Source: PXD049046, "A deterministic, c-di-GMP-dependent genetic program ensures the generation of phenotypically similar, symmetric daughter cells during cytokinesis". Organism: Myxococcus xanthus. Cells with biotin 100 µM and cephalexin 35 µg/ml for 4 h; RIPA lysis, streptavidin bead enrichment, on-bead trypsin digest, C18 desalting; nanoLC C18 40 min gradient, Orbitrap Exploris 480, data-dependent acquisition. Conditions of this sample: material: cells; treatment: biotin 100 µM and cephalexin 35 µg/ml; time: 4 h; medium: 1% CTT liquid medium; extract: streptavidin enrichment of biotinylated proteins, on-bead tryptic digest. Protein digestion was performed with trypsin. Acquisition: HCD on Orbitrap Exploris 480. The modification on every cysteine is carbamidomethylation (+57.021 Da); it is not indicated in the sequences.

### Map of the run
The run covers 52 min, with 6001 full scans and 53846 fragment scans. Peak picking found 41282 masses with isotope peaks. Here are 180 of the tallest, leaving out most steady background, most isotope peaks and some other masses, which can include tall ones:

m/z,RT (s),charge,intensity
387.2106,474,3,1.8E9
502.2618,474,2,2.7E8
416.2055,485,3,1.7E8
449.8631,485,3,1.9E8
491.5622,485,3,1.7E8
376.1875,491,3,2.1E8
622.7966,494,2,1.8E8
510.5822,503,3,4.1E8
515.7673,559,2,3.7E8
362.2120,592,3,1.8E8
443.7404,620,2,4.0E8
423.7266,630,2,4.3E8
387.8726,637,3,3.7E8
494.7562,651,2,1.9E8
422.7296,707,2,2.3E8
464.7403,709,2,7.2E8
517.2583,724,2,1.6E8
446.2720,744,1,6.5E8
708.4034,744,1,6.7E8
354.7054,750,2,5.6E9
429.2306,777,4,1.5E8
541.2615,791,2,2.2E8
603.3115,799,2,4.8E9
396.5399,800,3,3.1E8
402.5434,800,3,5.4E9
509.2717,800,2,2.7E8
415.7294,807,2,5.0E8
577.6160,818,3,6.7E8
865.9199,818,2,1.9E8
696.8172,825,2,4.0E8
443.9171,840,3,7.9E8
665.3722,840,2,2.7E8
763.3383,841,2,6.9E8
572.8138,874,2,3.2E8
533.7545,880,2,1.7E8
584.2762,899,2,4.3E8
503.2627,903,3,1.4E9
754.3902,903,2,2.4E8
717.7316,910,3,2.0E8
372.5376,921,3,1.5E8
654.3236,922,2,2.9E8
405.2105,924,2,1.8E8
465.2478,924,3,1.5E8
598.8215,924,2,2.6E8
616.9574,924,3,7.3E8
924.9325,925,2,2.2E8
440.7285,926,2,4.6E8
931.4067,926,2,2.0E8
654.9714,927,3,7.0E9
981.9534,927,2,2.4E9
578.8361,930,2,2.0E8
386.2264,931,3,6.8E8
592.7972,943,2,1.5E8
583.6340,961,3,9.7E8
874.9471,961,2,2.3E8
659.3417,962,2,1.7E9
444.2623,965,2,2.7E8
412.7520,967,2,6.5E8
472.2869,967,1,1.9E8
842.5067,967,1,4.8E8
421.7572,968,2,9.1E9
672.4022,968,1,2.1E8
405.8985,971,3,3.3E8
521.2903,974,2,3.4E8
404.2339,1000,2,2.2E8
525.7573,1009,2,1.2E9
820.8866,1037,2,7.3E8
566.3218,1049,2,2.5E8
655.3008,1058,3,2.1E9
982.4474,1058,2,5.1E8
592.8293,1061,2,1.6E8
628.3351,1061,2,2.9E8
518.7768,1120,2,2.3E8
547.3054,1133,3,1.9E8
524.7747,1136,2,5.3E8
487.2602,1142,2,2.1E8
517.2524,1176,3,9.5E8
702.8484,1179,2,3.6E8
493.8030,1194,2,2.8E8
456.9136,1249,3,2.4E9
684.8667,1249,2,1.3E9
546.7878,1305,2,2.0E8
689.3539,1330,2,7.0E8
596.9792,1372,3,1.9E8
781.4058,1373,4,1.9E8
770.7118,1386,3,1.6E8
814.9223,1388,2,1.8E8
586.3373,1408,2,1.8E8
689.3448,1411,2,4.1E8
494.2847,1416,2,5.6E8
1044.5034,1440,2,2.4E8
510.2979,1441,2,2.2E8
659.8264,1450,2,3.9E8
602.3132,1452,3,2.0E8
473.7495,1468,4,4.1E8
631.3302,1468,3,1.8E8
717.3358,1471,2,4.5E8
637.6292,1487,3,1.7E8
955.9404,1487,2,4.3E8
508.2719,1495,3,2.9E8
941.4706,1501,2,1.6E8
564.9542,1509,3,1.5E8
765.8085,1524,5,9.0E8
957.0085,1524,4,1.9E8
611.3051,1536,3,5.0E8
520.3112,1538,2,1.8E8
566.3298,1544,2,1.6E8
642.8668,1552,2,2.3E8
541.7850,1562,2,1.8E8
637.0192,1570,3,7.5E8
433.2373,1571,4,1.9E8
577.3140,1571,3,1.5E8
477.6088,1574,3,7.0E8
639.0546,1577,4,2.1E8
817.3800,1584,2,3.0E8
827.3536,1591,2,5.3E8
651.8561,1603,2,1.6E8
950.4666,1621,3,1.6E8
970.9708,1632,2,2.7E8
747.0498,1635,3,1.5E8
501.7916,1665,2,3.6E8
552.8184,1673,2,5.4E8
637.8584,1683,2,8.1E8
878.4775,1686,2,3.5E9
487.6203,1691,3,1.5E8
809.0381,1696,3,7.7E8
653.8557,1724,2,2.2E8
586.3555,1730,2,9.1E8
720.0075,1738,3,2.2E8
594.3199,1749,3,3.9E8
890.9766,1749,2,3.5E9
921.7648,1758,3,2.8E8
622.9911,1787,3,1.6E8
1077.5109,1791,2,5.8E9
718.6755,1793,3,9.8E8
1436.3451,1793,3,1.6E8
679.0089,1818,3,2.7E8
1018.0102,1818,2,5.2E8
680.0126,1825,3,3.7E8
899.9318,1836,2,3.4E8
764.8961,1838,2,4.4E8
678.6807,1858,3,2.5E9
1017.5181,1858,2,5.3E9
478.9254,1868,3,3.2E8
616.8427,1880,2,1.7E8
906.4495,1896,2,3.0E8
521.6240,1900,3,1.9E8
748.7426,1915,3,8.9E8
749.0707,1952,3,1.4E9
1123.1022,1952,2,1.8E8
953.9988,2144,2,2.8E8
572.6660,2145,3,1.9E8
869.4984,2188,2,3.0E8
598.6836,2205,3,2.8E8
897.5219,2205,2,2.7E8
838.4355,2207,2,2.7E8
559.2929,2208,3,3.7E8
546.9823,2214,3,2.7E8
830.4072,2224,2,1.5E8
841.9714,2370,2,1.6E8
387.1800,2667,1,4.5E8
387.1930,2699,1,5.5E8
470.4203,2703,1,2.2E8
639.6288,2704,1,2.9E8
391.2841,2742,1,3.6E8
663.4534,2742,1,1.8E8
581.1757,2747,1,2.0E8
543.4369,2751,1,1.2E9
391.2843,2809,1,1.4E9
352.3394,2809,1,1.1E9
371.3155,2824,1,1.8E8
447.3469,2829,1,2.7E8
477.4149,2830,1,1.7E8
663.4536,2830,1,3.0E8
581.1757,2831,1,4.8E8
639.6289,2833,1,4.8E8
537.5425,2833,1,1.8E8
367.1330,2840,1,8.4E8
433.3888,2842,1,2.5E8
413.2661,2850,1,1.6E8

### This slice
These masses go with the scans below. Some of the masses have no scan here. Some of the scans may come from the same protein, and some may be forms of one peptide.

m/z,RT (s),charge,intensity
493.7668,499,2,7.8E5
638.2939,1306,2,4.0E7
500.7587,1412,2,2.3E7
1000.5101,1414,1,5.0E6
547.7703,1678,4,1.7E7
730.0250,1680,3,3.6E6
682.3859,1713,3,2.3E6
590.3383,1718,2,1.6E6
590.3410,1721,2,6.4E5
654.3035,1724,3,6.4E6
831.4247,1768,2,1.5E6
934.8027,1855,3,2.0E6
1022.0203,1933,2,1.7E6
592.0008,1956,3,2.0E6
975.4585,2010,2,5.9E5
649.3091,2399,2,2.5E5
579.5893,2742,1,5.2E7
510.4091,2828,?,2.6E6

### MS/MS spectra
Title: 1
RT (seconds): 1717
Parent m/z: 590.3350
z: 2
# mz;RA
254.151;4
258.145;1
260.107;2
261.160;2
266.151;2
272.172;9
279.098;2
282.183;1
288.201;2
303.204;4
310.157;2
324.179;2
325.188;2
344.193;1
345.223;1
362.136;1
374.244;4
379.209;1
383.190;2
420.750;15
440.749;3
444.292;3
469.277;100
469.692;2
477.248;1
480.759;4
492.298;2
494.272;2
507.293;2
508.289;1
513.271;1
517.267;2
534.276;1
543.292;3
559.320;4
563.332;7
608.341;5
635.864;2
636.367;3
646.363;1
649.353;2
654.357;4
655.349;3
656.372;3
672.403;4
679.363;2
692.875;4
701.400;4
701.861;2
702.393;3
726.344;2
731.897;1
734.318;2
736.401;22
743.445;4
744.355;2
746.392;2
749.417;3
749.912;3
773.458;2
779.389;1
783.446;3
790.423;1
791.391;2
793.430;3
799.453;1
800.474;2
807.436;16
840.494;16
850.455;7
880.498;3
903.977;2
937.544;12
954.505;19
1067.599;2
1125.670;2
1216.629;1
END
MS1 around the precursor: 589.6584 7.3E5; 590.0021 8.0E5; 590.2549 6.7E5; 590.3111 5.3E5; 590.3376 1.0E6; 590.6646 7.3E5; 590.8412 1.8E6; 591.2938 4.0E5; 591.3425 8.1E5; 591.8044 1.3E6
Sequence: EIPPALDVLGR
How sure: fairly high, 90%
Fragment annotation: PPA internal = 266.151 | PAL internal = 282.183 | y(3) = 345.223 | y(8)²⁺ = 420.750 | y(4) = 444.292 | y(9)²⁺ = 469.277 | y(5) = 559.320 | y(6) = 672.403 | y(7) = 743.445 | y(8) = 840.494 | y(9) = 937.544

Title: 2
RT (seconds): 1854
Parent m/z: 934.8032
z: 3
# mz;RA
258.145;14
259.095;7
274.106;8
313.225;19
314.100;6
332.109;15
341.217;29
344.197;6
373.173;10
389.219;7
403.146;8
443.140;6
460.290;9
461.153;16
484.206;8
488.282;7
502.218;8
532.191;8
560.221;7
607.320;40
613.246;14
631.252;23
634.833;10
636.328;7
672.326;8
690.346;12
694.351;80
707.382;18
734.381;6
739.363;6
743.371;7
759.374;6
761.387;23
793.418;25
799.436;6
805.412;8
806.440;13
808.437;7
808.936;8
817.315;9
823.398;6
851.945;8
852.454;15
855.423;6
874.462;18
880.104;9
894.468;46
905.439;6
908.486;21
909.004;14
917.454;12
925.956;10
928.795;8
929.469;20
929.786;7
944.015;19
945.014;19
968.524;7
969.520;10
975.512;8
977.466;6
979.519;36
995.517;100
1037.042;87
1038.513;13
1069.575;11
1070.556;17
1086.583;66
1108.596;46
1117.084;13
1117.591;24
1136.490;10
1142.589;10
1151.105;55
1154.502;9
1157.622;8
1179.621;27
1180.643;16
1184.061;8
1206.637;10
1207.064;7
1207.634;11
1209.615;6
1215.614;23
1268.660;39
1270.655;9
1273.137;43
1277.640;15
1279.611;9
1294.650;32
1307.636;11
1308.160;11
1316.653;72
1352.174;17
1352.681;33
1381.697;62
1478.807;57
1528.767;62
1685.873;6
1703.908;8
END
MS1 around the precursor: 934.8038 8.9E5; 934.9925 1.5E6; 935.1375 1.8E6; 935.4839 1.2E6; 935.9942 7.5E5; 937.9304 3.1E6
Sequence: VASDEEVDAALSHPLPTTYVAQSFVR
How sure: high, 99%
Fragment annotation: b(3) = 258.145 | EE internal = 259.095 | ASD internal = 274.106 | SDE-H2O internal = 314.100 | SDE internal = 332.109 | b(4) = 373.173 | ASDE internal = 403.146 | SDEE internal = 461.153 | b(5)-H2O = 484.206 | b(5) = 502.218 | b(6)-H2O = 613.246 | b(6) = 631.252 | y(11)²⁺ = 634.833 | y(6)-NH3 = 690.346 | y(6) = 707.382 | y(14)-H2O²⁺ = 799.436 | y(7) = 806.440 | y(14)²⁺ = 808.437 | y(14)²⁺+i = 808.936 | y(15)²⁺ = 851.945 | y(15)²⁺+i = 852.454 | y(16)²⁺ = 908.486 | b(18)²⁺ = 917.454 | precursor-H2O³⁺ = 928.795 | y(17)²⁺ = 944.015 | y(8) = 969.520 | y(18)²⁺ = 979.519 | y(19)²⁺ = 1037.042 | y(9) = 1070.556 | y(20)²⁺ = 1086.583 | y(21)-NH3²⁺ = 1142.589 | y(21)²⁺ = 1151.105 | y(22)-H2O²⁺ = 1206.637 | y(22)²⁺ = 1215.614 | y(11) = 1268.660 | y(23)²⁺ = 1273.137 | y(24)-H2O²⁺ = 1307.636 | y(24)-NH3²⁺ = 1308.160 | y(24)²⁺ = 1316.653 | y(25)²⁺ = 1352.174 | y(25)²⁺+i = 1352.681 | y(13) = 1478.807 | y(15)-NH3 = 1685.873

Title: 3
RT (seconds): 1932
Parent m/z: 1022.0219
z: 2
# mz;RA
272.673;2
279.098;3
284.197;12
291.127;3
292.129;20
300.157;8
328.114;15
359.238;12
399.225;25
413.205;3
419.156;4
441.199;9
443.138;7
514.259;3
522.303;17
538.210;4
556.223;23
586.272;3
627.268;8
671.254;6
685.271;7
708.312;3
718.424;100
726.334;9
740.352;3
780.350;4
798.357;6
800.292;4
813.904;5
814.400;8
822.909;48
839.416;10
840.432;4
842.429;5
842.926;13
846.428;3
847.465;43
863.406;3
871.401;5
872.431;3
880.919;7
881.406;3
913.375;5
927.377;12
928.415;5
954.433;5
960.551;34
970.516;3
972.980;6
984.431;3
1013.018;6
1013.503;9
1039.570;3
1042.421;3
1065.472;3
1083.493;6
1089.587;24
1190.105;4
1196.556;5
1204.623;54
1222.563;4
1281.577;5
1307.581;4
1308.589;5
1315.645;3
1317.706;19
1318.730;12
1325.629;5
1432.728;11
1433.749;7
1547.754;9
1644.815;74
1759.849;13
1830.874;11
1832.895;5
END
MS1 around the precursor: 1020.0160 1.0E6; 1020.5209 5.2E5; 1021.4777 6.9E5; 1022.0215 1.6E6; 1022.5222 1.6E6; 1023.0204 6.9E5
Sequence: VLADPDDLDELEPVYLAR
How sure: high, 99%
Fragment annotation: b(3) = 284.197 | LAD internal = 300.157 | DPD internal = 328.114 | y(3) = 359.238 | b(4) = 399.225 | PDDL internal = 441.199 | DPDD internal = 443.138 | y(4) = 522.303 | PDDLD internal = 556.223 | PDDLDE internal = 685.271 | b(7)-H2O = 708.312 | y(6) = 718.424 | b(7) = 726.334 | y(14)-H2O²⁺ = 813.904 | y(14)-NH3²⁺ = 814.400 | y(14)²⁺ = 822.909 | b(8) = 839.416 | y(7) = 847.465 | b(9) = 954.433 | y(8) = 960.551 | precursor-H2O²⁺ = 1013.018 | precursor-NH3²⁺ = 1013.503 | b(10)-H2O = 1065.472 | b(10) = 1083.493 | y(9) = 1089.587 | b(11) = 1196.556 | y(10) = 1204.623 | b(12)-H2O = 1307.581 | b(12)-H2O+i = 1308.589 | y(11) = 1317.706 | b(12) = 1325.629 | y(12) = 1432.728 | y(13) = 1547.754 | y(14) = 1644.815 | y(15) = 1759.849 | y(16) = 1830.874

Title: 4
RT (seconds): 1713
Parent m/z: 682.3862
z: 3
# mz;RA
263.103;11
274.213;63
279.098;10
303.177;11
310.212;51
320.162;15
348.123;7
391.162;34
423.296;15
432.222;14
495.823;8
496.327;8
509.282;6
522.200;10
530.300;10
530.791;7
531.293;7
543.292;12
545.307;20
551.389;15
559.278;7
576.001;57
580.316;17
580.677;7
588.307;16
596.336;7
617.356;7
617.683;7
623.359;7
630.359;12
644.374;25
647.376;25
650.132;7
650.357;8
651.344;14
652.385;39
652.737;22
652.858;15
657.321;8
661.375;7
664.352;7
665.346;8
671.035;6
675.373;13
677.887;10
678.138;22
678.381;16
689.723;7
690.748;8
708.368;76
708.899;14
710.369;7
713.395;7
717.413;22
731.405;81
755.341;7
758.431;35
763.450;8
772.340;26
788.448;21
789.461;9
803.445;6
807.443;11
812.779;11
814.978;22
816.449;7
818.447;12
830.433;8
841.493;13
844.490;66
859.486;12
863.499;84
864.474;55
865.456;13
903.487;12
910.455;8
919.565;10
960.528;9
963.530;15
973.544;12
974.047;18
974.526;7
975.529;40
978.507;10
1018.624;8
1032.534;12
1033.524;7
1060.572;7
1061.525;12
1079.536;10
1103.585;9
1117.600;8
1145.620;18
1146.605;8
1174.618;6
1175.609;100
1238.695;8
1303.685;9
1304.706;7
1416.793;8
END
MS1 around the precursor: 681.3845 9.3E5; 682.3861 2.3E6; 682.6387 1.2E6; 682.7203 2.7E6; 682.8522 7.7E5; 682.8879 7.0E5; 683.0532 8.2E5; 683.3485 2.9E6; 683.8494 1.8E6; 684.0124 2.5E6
Sequence: VGYPLVLKPDVGVGAANTFK
How sure: high, 99%
Fragment annotation: PLV internal = 310.212 | b(3) = 320.162 | PLVL internal = 423.296 | b(5) = 530.300 | y(17)³⁺ = 576.001 | y(5) = 580.316 | y(12)²⁺ = 588.307 | y(18)³⁺ = 630.359 | y(6) = 651.344 | y(7) = 708.368 | y(14)²⁺ = 708.899 | y(15)²⁺ = 758.431 | y(8) = 807.443 | y(16)²⁺ = 814.978 | y(17)²⁺ = 863.499 | y(9) = 864.474 | y(10) = 963.530 | y(19)²⁺ = 973.544 | y(19)²⁺+i = 974.047 | y(11)-NH3 = 1061.525 | y(12) = 1175.609 | y(13) = 1303.685 | y(14) = 1416.793

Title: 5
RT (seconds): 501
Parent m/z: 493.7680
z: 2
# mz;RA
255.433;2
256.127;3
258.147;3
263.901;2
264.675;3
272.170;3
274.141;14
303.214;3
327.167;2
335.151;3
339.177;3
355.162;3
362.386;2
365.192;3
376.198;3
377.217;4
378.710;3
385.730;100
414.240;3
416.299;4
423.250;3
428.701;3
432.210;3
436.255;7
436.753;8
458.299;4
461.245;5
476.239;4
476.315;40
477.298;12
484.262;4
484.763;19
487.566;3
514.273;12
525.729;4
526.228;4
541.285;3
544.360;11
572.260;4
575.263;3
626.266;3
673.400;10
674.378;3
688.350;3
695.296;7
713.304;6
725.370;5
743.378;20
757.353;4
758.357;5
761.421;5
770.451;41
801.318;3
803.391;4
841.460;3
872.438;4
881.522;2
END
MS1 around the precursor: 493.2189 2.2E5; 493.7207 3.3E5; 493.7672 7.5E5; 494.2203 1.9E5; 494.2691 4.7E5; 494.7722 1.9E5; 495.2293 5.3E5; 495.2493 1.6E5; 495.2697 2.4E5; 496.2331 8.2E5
Sequence: DTPEQLKR
How sure: high, 99%
Fragment annotation: y(2) = 303.214 | PEQ internal = 355.162 | y(6)-NH3²⁺ = 377.217 | y(6)²⁺ = 385.730 | y(3) = 416.299 | y(7)²⁺ = 436.255 | y(7)²⁺+i = 436.753 | precursor-H2O²⁺ = 484.763 | y(4) = 544.360 | y(5) = 673.400 | y(6) = 770.451

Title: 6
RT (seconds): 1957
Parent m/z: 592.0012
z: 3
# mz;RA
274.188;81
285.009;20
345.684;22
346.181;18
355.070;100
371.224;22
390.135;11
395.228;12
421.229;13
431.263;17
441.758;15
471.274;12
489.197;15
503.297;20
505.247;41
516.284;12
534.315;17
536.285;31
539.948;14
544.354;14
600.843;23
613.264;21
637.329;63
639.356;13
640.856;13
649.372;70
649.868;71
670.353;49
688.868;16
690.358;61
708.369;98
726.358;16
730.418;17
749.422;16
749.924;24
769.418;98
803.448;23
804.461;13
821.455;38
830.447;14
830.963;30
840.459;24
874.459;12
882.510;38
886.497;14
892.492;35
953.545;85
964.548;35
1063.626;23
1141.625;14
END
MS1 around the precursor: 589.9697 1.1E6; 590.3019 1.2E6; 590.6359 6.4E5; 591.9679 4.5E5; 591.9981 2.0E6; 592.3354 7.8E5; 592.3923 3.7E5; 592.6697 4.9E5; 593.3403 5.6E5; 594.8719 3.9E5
Sequence: LYSLPHVSSFVLGQVK
How sure: high, 99%
Fragment annotation: b(3)-H2O = 346.181 | y(4) = 431.263 | y(5) = 544.354 | y(11)²⁺ = 600.843 | y(12)-NH3²⁺ = 640.856 | y(12)²⁺ = 649.372 | y(12)²⁺+i = 649.868 | y(14)²⁺ = 749.422 | y(14)²⁺+i = 749.924 | y(15)²⁺ = 830.963 | y(9) = 964.548 | y(10) = 1063.626

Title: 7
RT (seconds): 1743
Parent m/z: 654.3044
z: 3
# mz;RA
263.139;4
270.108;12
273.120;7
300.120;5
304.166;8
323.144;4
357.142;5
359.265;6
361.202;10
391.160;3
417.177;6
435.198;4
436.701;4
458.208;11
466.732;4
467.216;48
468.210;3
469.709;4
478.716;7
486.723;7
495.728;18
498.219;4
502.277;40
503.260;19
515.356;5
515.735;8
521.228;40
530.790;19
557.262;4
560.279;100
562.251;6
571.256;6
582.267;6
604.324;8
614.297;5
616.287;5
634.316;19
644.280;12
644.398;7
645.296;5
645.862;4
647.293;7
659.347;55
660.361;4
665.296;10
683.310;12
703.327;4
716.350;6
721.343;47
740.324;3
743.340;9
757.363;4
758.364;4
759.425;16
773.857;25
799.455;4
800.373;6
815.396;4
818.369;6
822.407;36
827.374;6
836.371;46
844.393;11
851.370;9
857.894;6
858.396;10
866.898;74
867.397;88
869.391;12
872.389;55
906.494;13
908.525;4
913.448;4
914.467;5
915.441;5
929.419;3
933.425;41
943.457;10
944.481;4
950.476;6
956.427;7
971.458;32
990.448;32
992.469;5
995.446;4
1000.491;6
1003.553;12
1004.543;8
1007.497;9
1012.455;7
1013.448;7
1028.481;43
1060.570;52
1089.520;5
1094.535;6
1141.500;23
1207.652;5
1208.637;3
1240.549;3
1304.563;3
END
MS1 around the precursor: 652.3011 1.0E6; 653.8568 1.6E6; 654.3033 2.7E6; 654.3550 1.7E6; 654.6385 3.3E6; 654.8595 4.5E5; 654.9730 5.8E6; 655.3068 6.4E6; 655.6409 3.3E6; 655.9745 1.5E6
Sequence: DLWDRGEVGPDSLCWR
How sure: high, 99%
Fragment annotation: GPD internal = 270.108 | PDS internal = 300.120 | GPDS internal = 357.142 | y(2) = 361.202 | b(7)²⁺ = 436.701 | y(7)-H2O²⁺ = 458.208 | y(7)²⁺ = 467.216 | y(8)-H2O²⁺ = 486.723 | y(8)²⁺ = 495.728 | y(3) = 521.228 | y(4) = 634.316 | y(5)-H2O = 703.327 | y(12)²⁺ = 716.350 | y(5) = 721.343 | b(6) = 743.340 | y(13)²⁺ = 773.857 | y(6)-H2O = 818.369 | y(6) = 836.371 | a(7) = 844.393 | y(14)-H2O²⁺ = 857.894 | y(14)-H2O²⁺+i = 858.396 | y(14)²⁺ = 866.898 | y(14)²⁺+i = 867.397 | b(7) = 872.389 | y(7) = 933.425 | a(8) = 943.457 | b(8) = 971.458 | y(8) = 990.448 | a(9) = 1000.491 | b(9) = 1028.481 | y(9) = 1089.520 | b(11) = 1240.549
Another precursor seems to contribute: NAHSATTWSGQYVGGAEAR, 3+, precursor 654.97. Ions: b(3) = 323.144 | y(5) = 503.260 | y(6) = 560.279 | b(6) = 582.267 | y(7) = 659.347 | b(7) = 683.310 | y(8) = 822.407 | b(8) = 869.391 | b(9) = 956.427 | y(10) = 1007.497 | b(10) = 1013.448 | b(11) = 1141.500 | b(12) = 1304.563

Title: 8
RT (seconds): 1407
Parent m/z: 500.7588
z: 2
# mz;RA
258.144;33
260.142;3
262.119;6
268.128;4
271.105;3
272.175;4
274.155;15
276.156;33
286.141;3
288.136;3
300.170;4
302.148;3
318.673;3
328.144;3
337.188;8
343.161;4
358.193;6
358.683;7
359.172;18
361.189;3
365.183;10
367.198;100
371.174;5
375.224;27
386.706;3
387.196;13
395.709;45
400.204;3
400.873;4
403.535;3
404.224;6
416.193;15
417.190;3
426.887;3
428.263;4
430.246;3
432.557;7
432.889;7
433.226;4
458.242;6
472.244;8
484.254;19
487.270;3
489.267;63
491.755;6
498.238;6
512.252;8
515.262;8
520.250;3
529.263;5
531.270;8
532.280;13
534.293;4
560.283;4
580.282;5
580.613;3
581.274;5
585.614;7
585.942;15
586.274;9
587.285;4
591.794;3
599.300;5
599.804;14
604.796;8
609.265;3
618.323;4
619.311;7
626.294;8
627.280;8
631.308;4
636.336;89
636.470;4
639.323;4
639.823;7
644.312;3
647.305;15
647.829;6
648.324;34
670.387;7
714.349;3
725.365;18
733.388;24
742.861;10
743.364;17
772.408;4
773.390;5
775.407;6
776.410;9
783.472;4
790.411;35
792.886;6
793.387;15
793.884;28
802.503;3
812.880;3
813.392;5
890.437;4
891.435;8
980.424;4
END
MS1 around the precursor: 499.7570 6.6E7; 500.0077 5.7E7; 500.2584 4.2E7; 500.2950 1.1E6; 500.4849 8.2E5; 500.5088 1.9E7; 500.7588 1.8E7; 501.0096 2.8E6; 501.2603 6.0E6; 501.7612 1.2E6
Sequence: [Gln->pyro-Glu]-QVGPFNVEK
How sure: high, 99%
Fragment annotation: y(2)-H2O = 258.144 | FN internal = 262.119 | b(3) = 268.128 | y(2) = 276.156 | GPF internal = 302.148 | y(5)²⁺ = 318.673 | a(4) = 337.188 | NVE internal = 343.161 | y(6)-NH3²⁺ = 358.683 | PFN internal = 359.172 | FNV internal = 361.189 | b(4) = 365.183 | y(6)²⁺ = 367.198 | y(3) = 375.224 | y(7)-H2O²⁺ = 386.706 | y(7)-NH3²⁺ = 387.196 | y(7)²⁺ = 395.709 | GPFN internal = 416.193 | PFNV internal = 458.242 | y(4)-NH3 = 472.244 | a(5) = 484.254 | y(4) = 489.267 | precursor-H2O²⁺ = 491.755 | b(5) = 512.252 | PFNVE internal = 587.285 | b(6)-NH3 = 609.265 | y(5)-H2O = 618.323 | y(5)-NH3 = 619.311 | b(6) = 626.294 | y(5) = 636.336 | b(7) = 725.365 | y(6) = 733.388 | y(7)-NH3 = 773.390 | y(7) = 790.411

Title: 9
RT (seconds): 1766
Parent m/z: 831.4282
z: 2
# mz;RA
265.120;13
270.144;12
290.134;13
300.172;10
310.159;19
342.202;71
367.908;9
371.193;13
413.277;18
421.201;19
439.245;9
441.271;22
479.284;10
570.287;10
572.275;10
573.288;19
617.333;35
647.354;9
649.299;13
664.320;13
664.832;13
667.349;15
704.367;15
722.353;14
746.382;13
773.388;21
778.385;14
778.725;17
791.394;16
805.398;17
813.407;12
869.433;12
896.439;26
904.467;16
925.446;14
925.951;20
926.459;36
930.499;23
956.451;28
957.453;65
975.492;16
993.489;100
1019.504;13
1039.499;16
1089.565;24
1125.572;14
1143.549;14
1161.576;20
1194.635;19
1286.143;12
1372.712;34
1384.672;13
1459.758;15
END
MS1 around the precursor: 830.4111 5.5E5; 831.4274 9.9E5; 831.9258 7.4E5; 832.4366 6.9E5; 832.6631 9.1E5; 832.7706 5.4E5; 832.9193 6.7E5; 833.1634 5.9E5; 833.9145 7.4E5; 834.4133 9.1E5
Sequence: LLDVPMPPPEPVSSPS
How sure: fairly high, 90%
Fragment annotation: y(3) = 290.134 | b(3) = 342.202 | PVSS internal = 371.193 | a(4) = 413.277 | b(4) = 441.271 | y(6) = 573.288 | PPPEPV internal = 617.333 | PMPPPE internal = 649.299 | y(9) = 896.439 | y(10) = 993.489 | b(10) = 1089.565 | b(13) = 1372.712 | b(14) = 1459.758

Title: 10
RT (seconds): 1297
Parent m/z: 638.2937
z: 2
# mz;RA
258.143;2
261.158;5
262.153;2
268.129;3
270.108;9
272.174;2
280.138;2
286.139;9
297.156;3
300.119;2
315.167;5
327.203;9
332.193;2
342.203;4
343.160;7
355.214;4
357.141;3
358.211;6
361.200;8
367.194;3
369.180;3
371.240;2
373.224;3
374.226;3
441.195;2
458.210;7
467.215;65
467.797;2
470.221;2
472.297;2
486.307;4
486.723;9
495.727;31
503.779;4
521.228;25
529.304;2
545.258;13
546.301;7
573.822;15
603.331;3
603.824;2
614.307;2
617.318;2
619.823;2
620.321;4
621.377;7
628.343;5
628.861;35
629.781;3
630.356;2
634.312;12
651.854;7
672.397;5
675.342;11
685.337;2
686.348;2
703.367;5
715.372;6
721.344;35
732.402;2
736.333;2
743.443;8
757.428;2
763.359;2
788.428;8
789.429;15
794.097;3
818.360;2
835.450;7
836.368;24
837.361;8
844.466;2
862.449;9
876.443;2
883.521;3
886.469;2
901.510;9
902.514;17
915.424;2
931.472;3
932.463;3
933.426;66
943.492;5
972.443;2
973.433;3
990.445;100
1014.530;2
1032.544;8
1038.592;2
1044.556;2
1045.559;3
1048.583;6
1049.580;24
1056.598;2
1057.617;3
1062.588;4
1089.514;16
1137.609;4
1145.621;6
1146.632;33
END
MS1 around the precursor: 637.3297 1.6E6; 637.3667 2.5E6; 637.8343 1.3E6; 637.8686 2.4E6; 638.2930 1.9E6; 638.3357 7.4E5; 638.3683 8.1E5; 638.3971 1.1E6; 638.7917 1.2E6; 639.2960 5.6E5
Against scan 7, this peptide measures about 685.32 Da lighter. Recurring here: scan 7's y(4), y(5), y(6), y(7), y(7)²⁺, y(8), y(8)²⁺ and y(9). Shifted by that mass: scan 7's b(8) to 286.139 (b(3) here), b(9) to 343.160 (b(4) here).
Sequence: GEVGPDSLCWR
How sure: high, 99%
Fragment annotation: a(3) = 258.143 | b(3)-H2O = 268.129 | GPD internal = 270.108 | b(3) = 286.139 | PDS internal = 300.119 | a(4) = 315.167 | b(4) = 343.160 | GPDS internal = 357.141 | y(2) = 361.200 | y(7)-H2O²⁺ = 458.210 | y(7)²⁺ = 467.215 | y(8)-H2O²⁺ = 486.723 | y(8)²⁺ = 495.727 | y(3) = 521.228 | y(9)²⁺ = 545.258 | precursor-NH3²⁺ = 629.781 | y(4) = 634.312 | y(5) = 721.344 | y(6)-H2O = 818.360 | y(6) = 836.368 | y(7) = 933.426 | y(8)-H2O = 972.443 | y(8) = 990.445 | y(9) = 1089.514
Another precursor seems to contribute: KPFLLEANVSR, 2+, precursor 637.37. Ions: y(2) = 262.153 | b(3) = 373.224 | b(4) = 486.307 | y(5) = 546.301 | y(6) = 675.342 | y(7) = 788.428 | y(8) = 901.510 | y(9) = 1048.583

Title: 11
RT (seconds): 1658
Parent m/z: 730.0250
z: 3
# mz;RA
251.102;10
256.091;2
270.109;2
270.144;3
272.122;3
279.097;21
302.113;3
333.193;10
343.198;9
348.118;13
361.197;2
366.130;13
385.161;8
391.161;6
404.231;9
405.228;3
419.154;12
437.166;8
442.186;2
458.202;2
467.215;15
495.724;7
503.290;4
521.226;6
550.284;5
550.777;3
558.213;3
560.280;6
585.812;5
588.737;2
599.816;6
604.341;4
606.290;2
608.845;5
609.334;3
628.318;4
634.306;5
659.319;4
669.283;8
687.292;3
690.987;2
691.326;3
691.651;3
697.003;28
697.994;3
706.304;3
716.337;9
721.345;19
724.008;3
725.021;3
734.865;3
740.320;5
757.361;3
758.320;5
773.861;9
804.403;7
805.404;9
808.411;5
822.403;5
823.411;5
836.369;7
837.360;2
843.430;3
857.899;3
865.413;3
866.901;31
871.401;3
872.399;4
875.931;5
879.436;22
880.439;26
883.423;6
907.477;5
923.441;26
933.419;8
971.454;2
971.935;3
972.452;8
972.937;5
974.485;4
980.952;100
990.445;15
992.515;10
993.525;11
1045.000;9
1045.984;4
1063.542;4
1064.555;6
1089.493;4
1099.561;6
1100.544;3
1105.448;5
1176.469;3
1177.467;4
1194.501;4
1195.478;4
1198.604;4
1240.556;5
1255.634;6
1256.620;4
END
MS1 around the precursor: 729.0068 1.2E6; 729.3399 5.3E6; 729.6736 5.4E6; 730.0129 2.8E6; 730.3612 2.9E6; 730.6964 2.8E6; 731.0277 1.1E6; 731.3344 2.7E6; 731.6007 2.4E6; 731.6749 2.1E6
Relative to scan 7, this peptide measures about 227.16 Da heavier. Recurring here: that scan's y(6), y(7), y(7)²⁺, y(8), y(8)²⁺, y(12)²⁺, y(13)²⁺ and y(14)²⁺. Shifted by that mass, divided by the ion's charge: that scan's b(7) to 1099.561 (b(9) here), b(7)²⁺ to 550.284 (b(9)²⁺ here), b(8) to 1198.604 (b(10) here), b(9) to 1255.634 (b(11) here).
Sequence: VKDLWDRGEVGPDSLCWR
How sure: high, 99%
Fragment annotation: GPD internal = 270.109 | WD internal = 302.113 | b(3) = 343.198 | y(2) = 361.197 | y(7)-H2O²⁺ = 458.202 | y(7)²⁺ = 467.215 | y(8)²⁺ = 495.724 | y(3) = 521.226 | b(9)²⁺ = 550.284 | b(10)²⁺ = 599.816 | b(11)²⁺ = 628.318 | y(4) = 634.306 | y(17)³⁺ = 697.003 | y(12)²⁺ = 716.337 | y(5) = 721.345 | precursor-H2O³⁺ = 724.008 | y(13)²⁺ = 773.861 | y(6) = 836.369 | y(14)-H2O²⁺ = 857.899 | y(14)²⁺ = 866.901 | y(15)²⁺ = 923.441 | y(7) = 933.419 | y(16)-H2O²⁺ = 971.935 | y(8)-H2O = 972.452 | y(16)²⁺ = 980.952 | y(8) = 990.445 | y(17)²⁺ = 1045.000 | b(9) = 1099.561 | b(10) = 1198.604 | b(11) = 1255.634

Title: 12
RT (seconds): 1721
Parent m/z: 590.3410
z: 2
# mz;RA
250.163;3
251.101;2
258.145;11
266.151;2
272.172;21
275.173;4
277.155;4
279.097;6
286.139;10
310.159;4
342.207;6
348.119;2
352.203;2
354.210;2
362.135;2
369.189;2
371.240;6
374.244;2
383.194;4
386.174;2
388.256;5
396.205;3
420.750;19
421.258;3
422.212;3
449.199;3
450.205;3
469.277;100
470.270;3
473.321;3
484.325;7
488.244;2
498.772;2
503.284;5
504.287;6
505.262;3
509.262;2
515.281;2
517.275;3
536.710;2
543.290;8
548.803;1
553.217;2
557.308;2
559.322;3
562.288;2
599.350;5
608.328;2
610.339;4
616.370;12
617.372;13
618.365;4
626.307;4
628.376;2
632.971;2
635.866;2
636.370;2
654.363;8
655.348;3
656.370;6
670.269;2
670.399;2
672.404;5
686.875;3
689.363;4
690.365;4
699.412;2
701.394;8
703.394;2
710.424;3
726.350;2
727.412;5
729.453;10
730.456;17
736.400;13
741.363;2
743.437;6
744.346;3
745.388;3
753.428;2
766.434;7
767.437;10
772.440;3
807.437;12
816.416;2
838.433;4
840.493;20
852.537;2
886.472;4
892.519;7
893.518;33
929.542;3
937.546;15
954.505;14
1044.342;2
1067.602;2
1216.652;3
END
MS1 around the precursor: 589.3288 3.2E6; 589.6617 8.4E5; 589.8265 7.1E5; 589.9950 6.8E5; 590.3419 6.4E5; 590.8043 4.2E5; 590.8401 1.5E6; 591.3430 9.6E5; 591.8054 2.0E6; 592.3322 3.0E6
Same precursor as scan 1 and at about the same time. The peaks in common include scan 1's y(5), y(6), y(7), y(8), y(8)²⁺, y(9) and y(9)²⁺.
Sequence: EIPPALDVLGR
How sure: high, 99%
Fragment annotation: PPA internal = 266.151 | y(8)²⁺ = 420.750 | y(9)²⁺ = 469.277 | y(5) = 559.322 | y(6) = 672.404 | y(7) = 743.437 | y(8) = 840.493 | y(9) = 937.546
Another precursor seems to contribute: VRPAWVGIDTADLPVR, 3+, precursor 588.99. Ions: y(3) = 371.240 | y(4) = 484.325 | y(5) = 599.350 | b(7) = 766.434

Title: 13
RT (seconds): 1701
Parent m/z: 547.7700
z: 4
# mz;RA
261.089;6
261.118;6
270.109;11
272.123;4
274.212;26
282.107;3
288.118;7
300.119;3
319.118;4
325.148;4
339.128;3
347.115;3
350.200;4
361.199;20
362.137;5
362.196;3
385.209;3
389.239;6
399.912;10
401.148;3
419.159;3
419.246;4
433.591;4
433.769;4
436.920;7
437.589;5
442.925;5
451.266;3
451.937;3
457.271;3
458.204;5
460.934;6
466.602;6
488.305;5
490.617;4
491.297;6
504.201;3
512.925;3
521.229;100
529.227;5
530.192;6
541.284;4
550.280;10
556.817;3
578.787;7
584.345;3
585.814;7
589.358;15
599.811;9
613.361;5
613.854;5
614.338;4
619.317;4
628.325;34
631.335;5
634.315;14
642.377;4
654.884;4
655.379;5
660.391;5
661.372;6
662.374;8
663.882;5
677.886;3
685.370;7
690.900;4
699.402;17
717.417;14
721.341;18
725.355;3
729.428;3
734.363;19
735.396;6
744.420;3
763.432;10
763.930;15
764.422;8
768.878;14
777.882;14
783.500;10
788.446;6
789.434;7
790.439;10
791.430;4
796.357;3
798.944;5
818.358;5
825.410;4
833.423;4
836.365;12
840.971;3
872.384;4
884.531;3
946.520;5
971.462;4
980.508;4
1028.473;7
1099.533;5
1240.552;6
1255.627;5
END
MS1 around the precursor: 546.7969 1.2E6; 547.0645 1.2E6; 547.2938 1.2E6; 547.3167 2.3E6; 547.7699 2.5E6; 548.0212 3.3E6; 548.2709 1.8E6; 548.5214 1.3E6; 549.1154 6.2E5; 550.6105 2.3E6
Same neutral mass as scan 11, at another charge. The peaks in common include that scan's b(10)²⁺, b(11), b(11)²⁺, y(2), y(3), y(4), y(5) and y(6).
Sequence: VKDLWDRGEVGPDSLCWR
How sure: fairly high, 90%
Fragment annotation: y(3)²⁺ = 261.118 | GPD internal = 270.109 | PDS-H2O internal = 282.107 | PDS internal = 300.119 | CW internal = 347.115 | y(2) = 361.199 | y(7)-H2O²⁺ = 458.204 | y(3)-NH3 = 504.201 | y(3) = 521.229 | b(9)-H2O²⁺ = 541.284 | b(9)²⁺ = 550.280 | b(10)²⁺ = 599.811 | b(11)-H2O²⁺ = 619.317 | b(11)²⁺ = 628.325 | y(4) = 634.315 | y(5) = 721.341 | b(13)-H2O²⁺ = 725.355 | b(13)²⁺ = 734.363 | b(14)-H2O²⁺ = 768.878 | b(14)²⁺ = 777.882 | y(6)-H2O = 818.358 | b(15)-H2O²⁺ = 825.410 | y(6) = 836.365 | b(11) = 1255.627

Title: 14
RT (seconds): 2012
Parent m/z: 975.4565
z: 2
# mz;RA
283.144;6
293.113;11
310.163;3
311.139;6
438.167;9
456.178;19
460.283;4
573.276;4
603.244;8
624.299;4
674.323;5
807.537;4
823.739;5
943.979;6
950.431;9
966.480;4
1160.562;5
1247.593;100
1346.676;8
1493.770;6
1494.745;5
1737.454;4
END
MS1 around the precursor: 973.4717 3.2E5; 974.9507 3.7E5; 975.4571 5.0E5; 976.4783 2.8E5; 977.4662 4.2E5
Sequence: EYYFVPSLMDEDALTR isolated at M+1
How sure: fairly high, 90%
Fragment annotation: YF-CO internal = 283.144 | b(2) = 293.113 | YF internal = 311.139 | b(3)-H2O = 438.167 | b(3) = 456.178 | y(4) = 460.283 | b(4) = 603.244 | y(11)²⁺ = 624.299 | y(8) = 950.431 | y(11) = 1247.593 | y(12) = 1346.676

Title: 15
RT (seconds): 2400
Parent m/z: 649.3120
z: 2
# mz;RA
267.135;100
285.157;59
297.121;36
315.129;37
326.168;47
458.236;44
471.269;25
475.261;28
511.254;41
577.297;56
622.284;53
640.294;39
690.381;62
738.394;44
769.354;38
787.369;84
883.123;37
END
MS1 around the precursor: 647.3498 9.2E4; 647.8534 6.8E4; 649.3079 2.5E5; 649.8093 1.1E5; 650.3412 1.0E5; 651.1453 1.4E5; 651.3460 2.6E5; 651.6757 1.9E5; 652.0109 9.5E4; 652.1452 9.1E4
Sequence: QGEPIDFPFTF
How sure: fairly high, 90%
Fragment annotation: y(2) = 267.135 | b(3)-H2O = 297.121 | b(3) = 315.129 | y(4) = 511.254 | b(6)-H2O = 622.284 | b(6) = 640.294 | b(7)-H2O = 769.354 | b(7) = 787.369

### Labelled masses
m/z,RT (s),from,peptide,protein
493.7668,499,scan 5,DTPEQLKR,a variant or close relative of stkORF673
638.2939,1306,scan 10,GEVGPDSLCWR,agmX
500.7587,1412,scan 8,[Gln->pyro-Glu]-QVGPFNVEK,agmX
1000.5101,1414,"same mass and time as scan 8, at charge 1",[Gln->pyro-Glu]-QVGPFNVEK,agmX
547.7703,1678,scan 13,VKDLWDRGEVGPDSLCWR,agmX
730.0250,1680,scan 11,VKDLWDRGEVGPDSLCWR,agmX
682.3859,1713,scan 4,VGYPLVLKPDVGVGAANTFK,ATP-grasp domain-containing protein (Q1DEU0)
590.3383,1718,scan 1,EIPPALDVLGR,ATP-grasp domain-containing protein (Q1DEU0)
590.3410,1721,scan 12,EIPPALDVLGR,ATP-grasp domain-containing protein (Q1DEU0)
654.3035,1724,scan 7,DLWDRGEVGPDSLCWR,agmX
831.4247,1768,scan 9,LLDVPMPPPEPVSSPS,agmX
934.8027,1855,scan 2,VASDEEVDAALSHPLPTTYVAQSFVR,ATP-grasp domain-containing protein (Q1DEU0)
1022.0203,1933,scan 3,VLADPDDLDELEPVYLAR,stkORF673
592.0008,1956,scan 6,LYSLPHVSSFVLGQVK,stkORF673
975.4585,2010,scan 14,EYYFVPSLMDEDALTR isolated at M+1,ATP-grasp domain-containing protein (Q1DEU0)
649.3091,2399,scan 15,QGEPIDFPFTF,agmX
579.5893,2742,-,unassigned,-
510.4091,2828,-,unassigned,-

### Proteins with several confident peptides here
- Scans 1, 2, 4, 12 and 14: 4 peptides of ATP-grasp domain-containing protein (MXAN_0564, Q1DEU0). These scans cover residues 54-69, 151-196 and 241-251 of its 392 residues.
- Scans 3, 5 and 6: 3 peptides of Uncharacterized protein stkORF673 (stkORF673, P96552) or of its close relatives.
- Scans 7, 8, 9, 10, 11, 13 and 15: 6 peptides of Adventurous gliding motility protein AgmX (agmX, Q1D2V2). These scans cover residues 160-186, 298-313 and 664-674 of its 674 residues.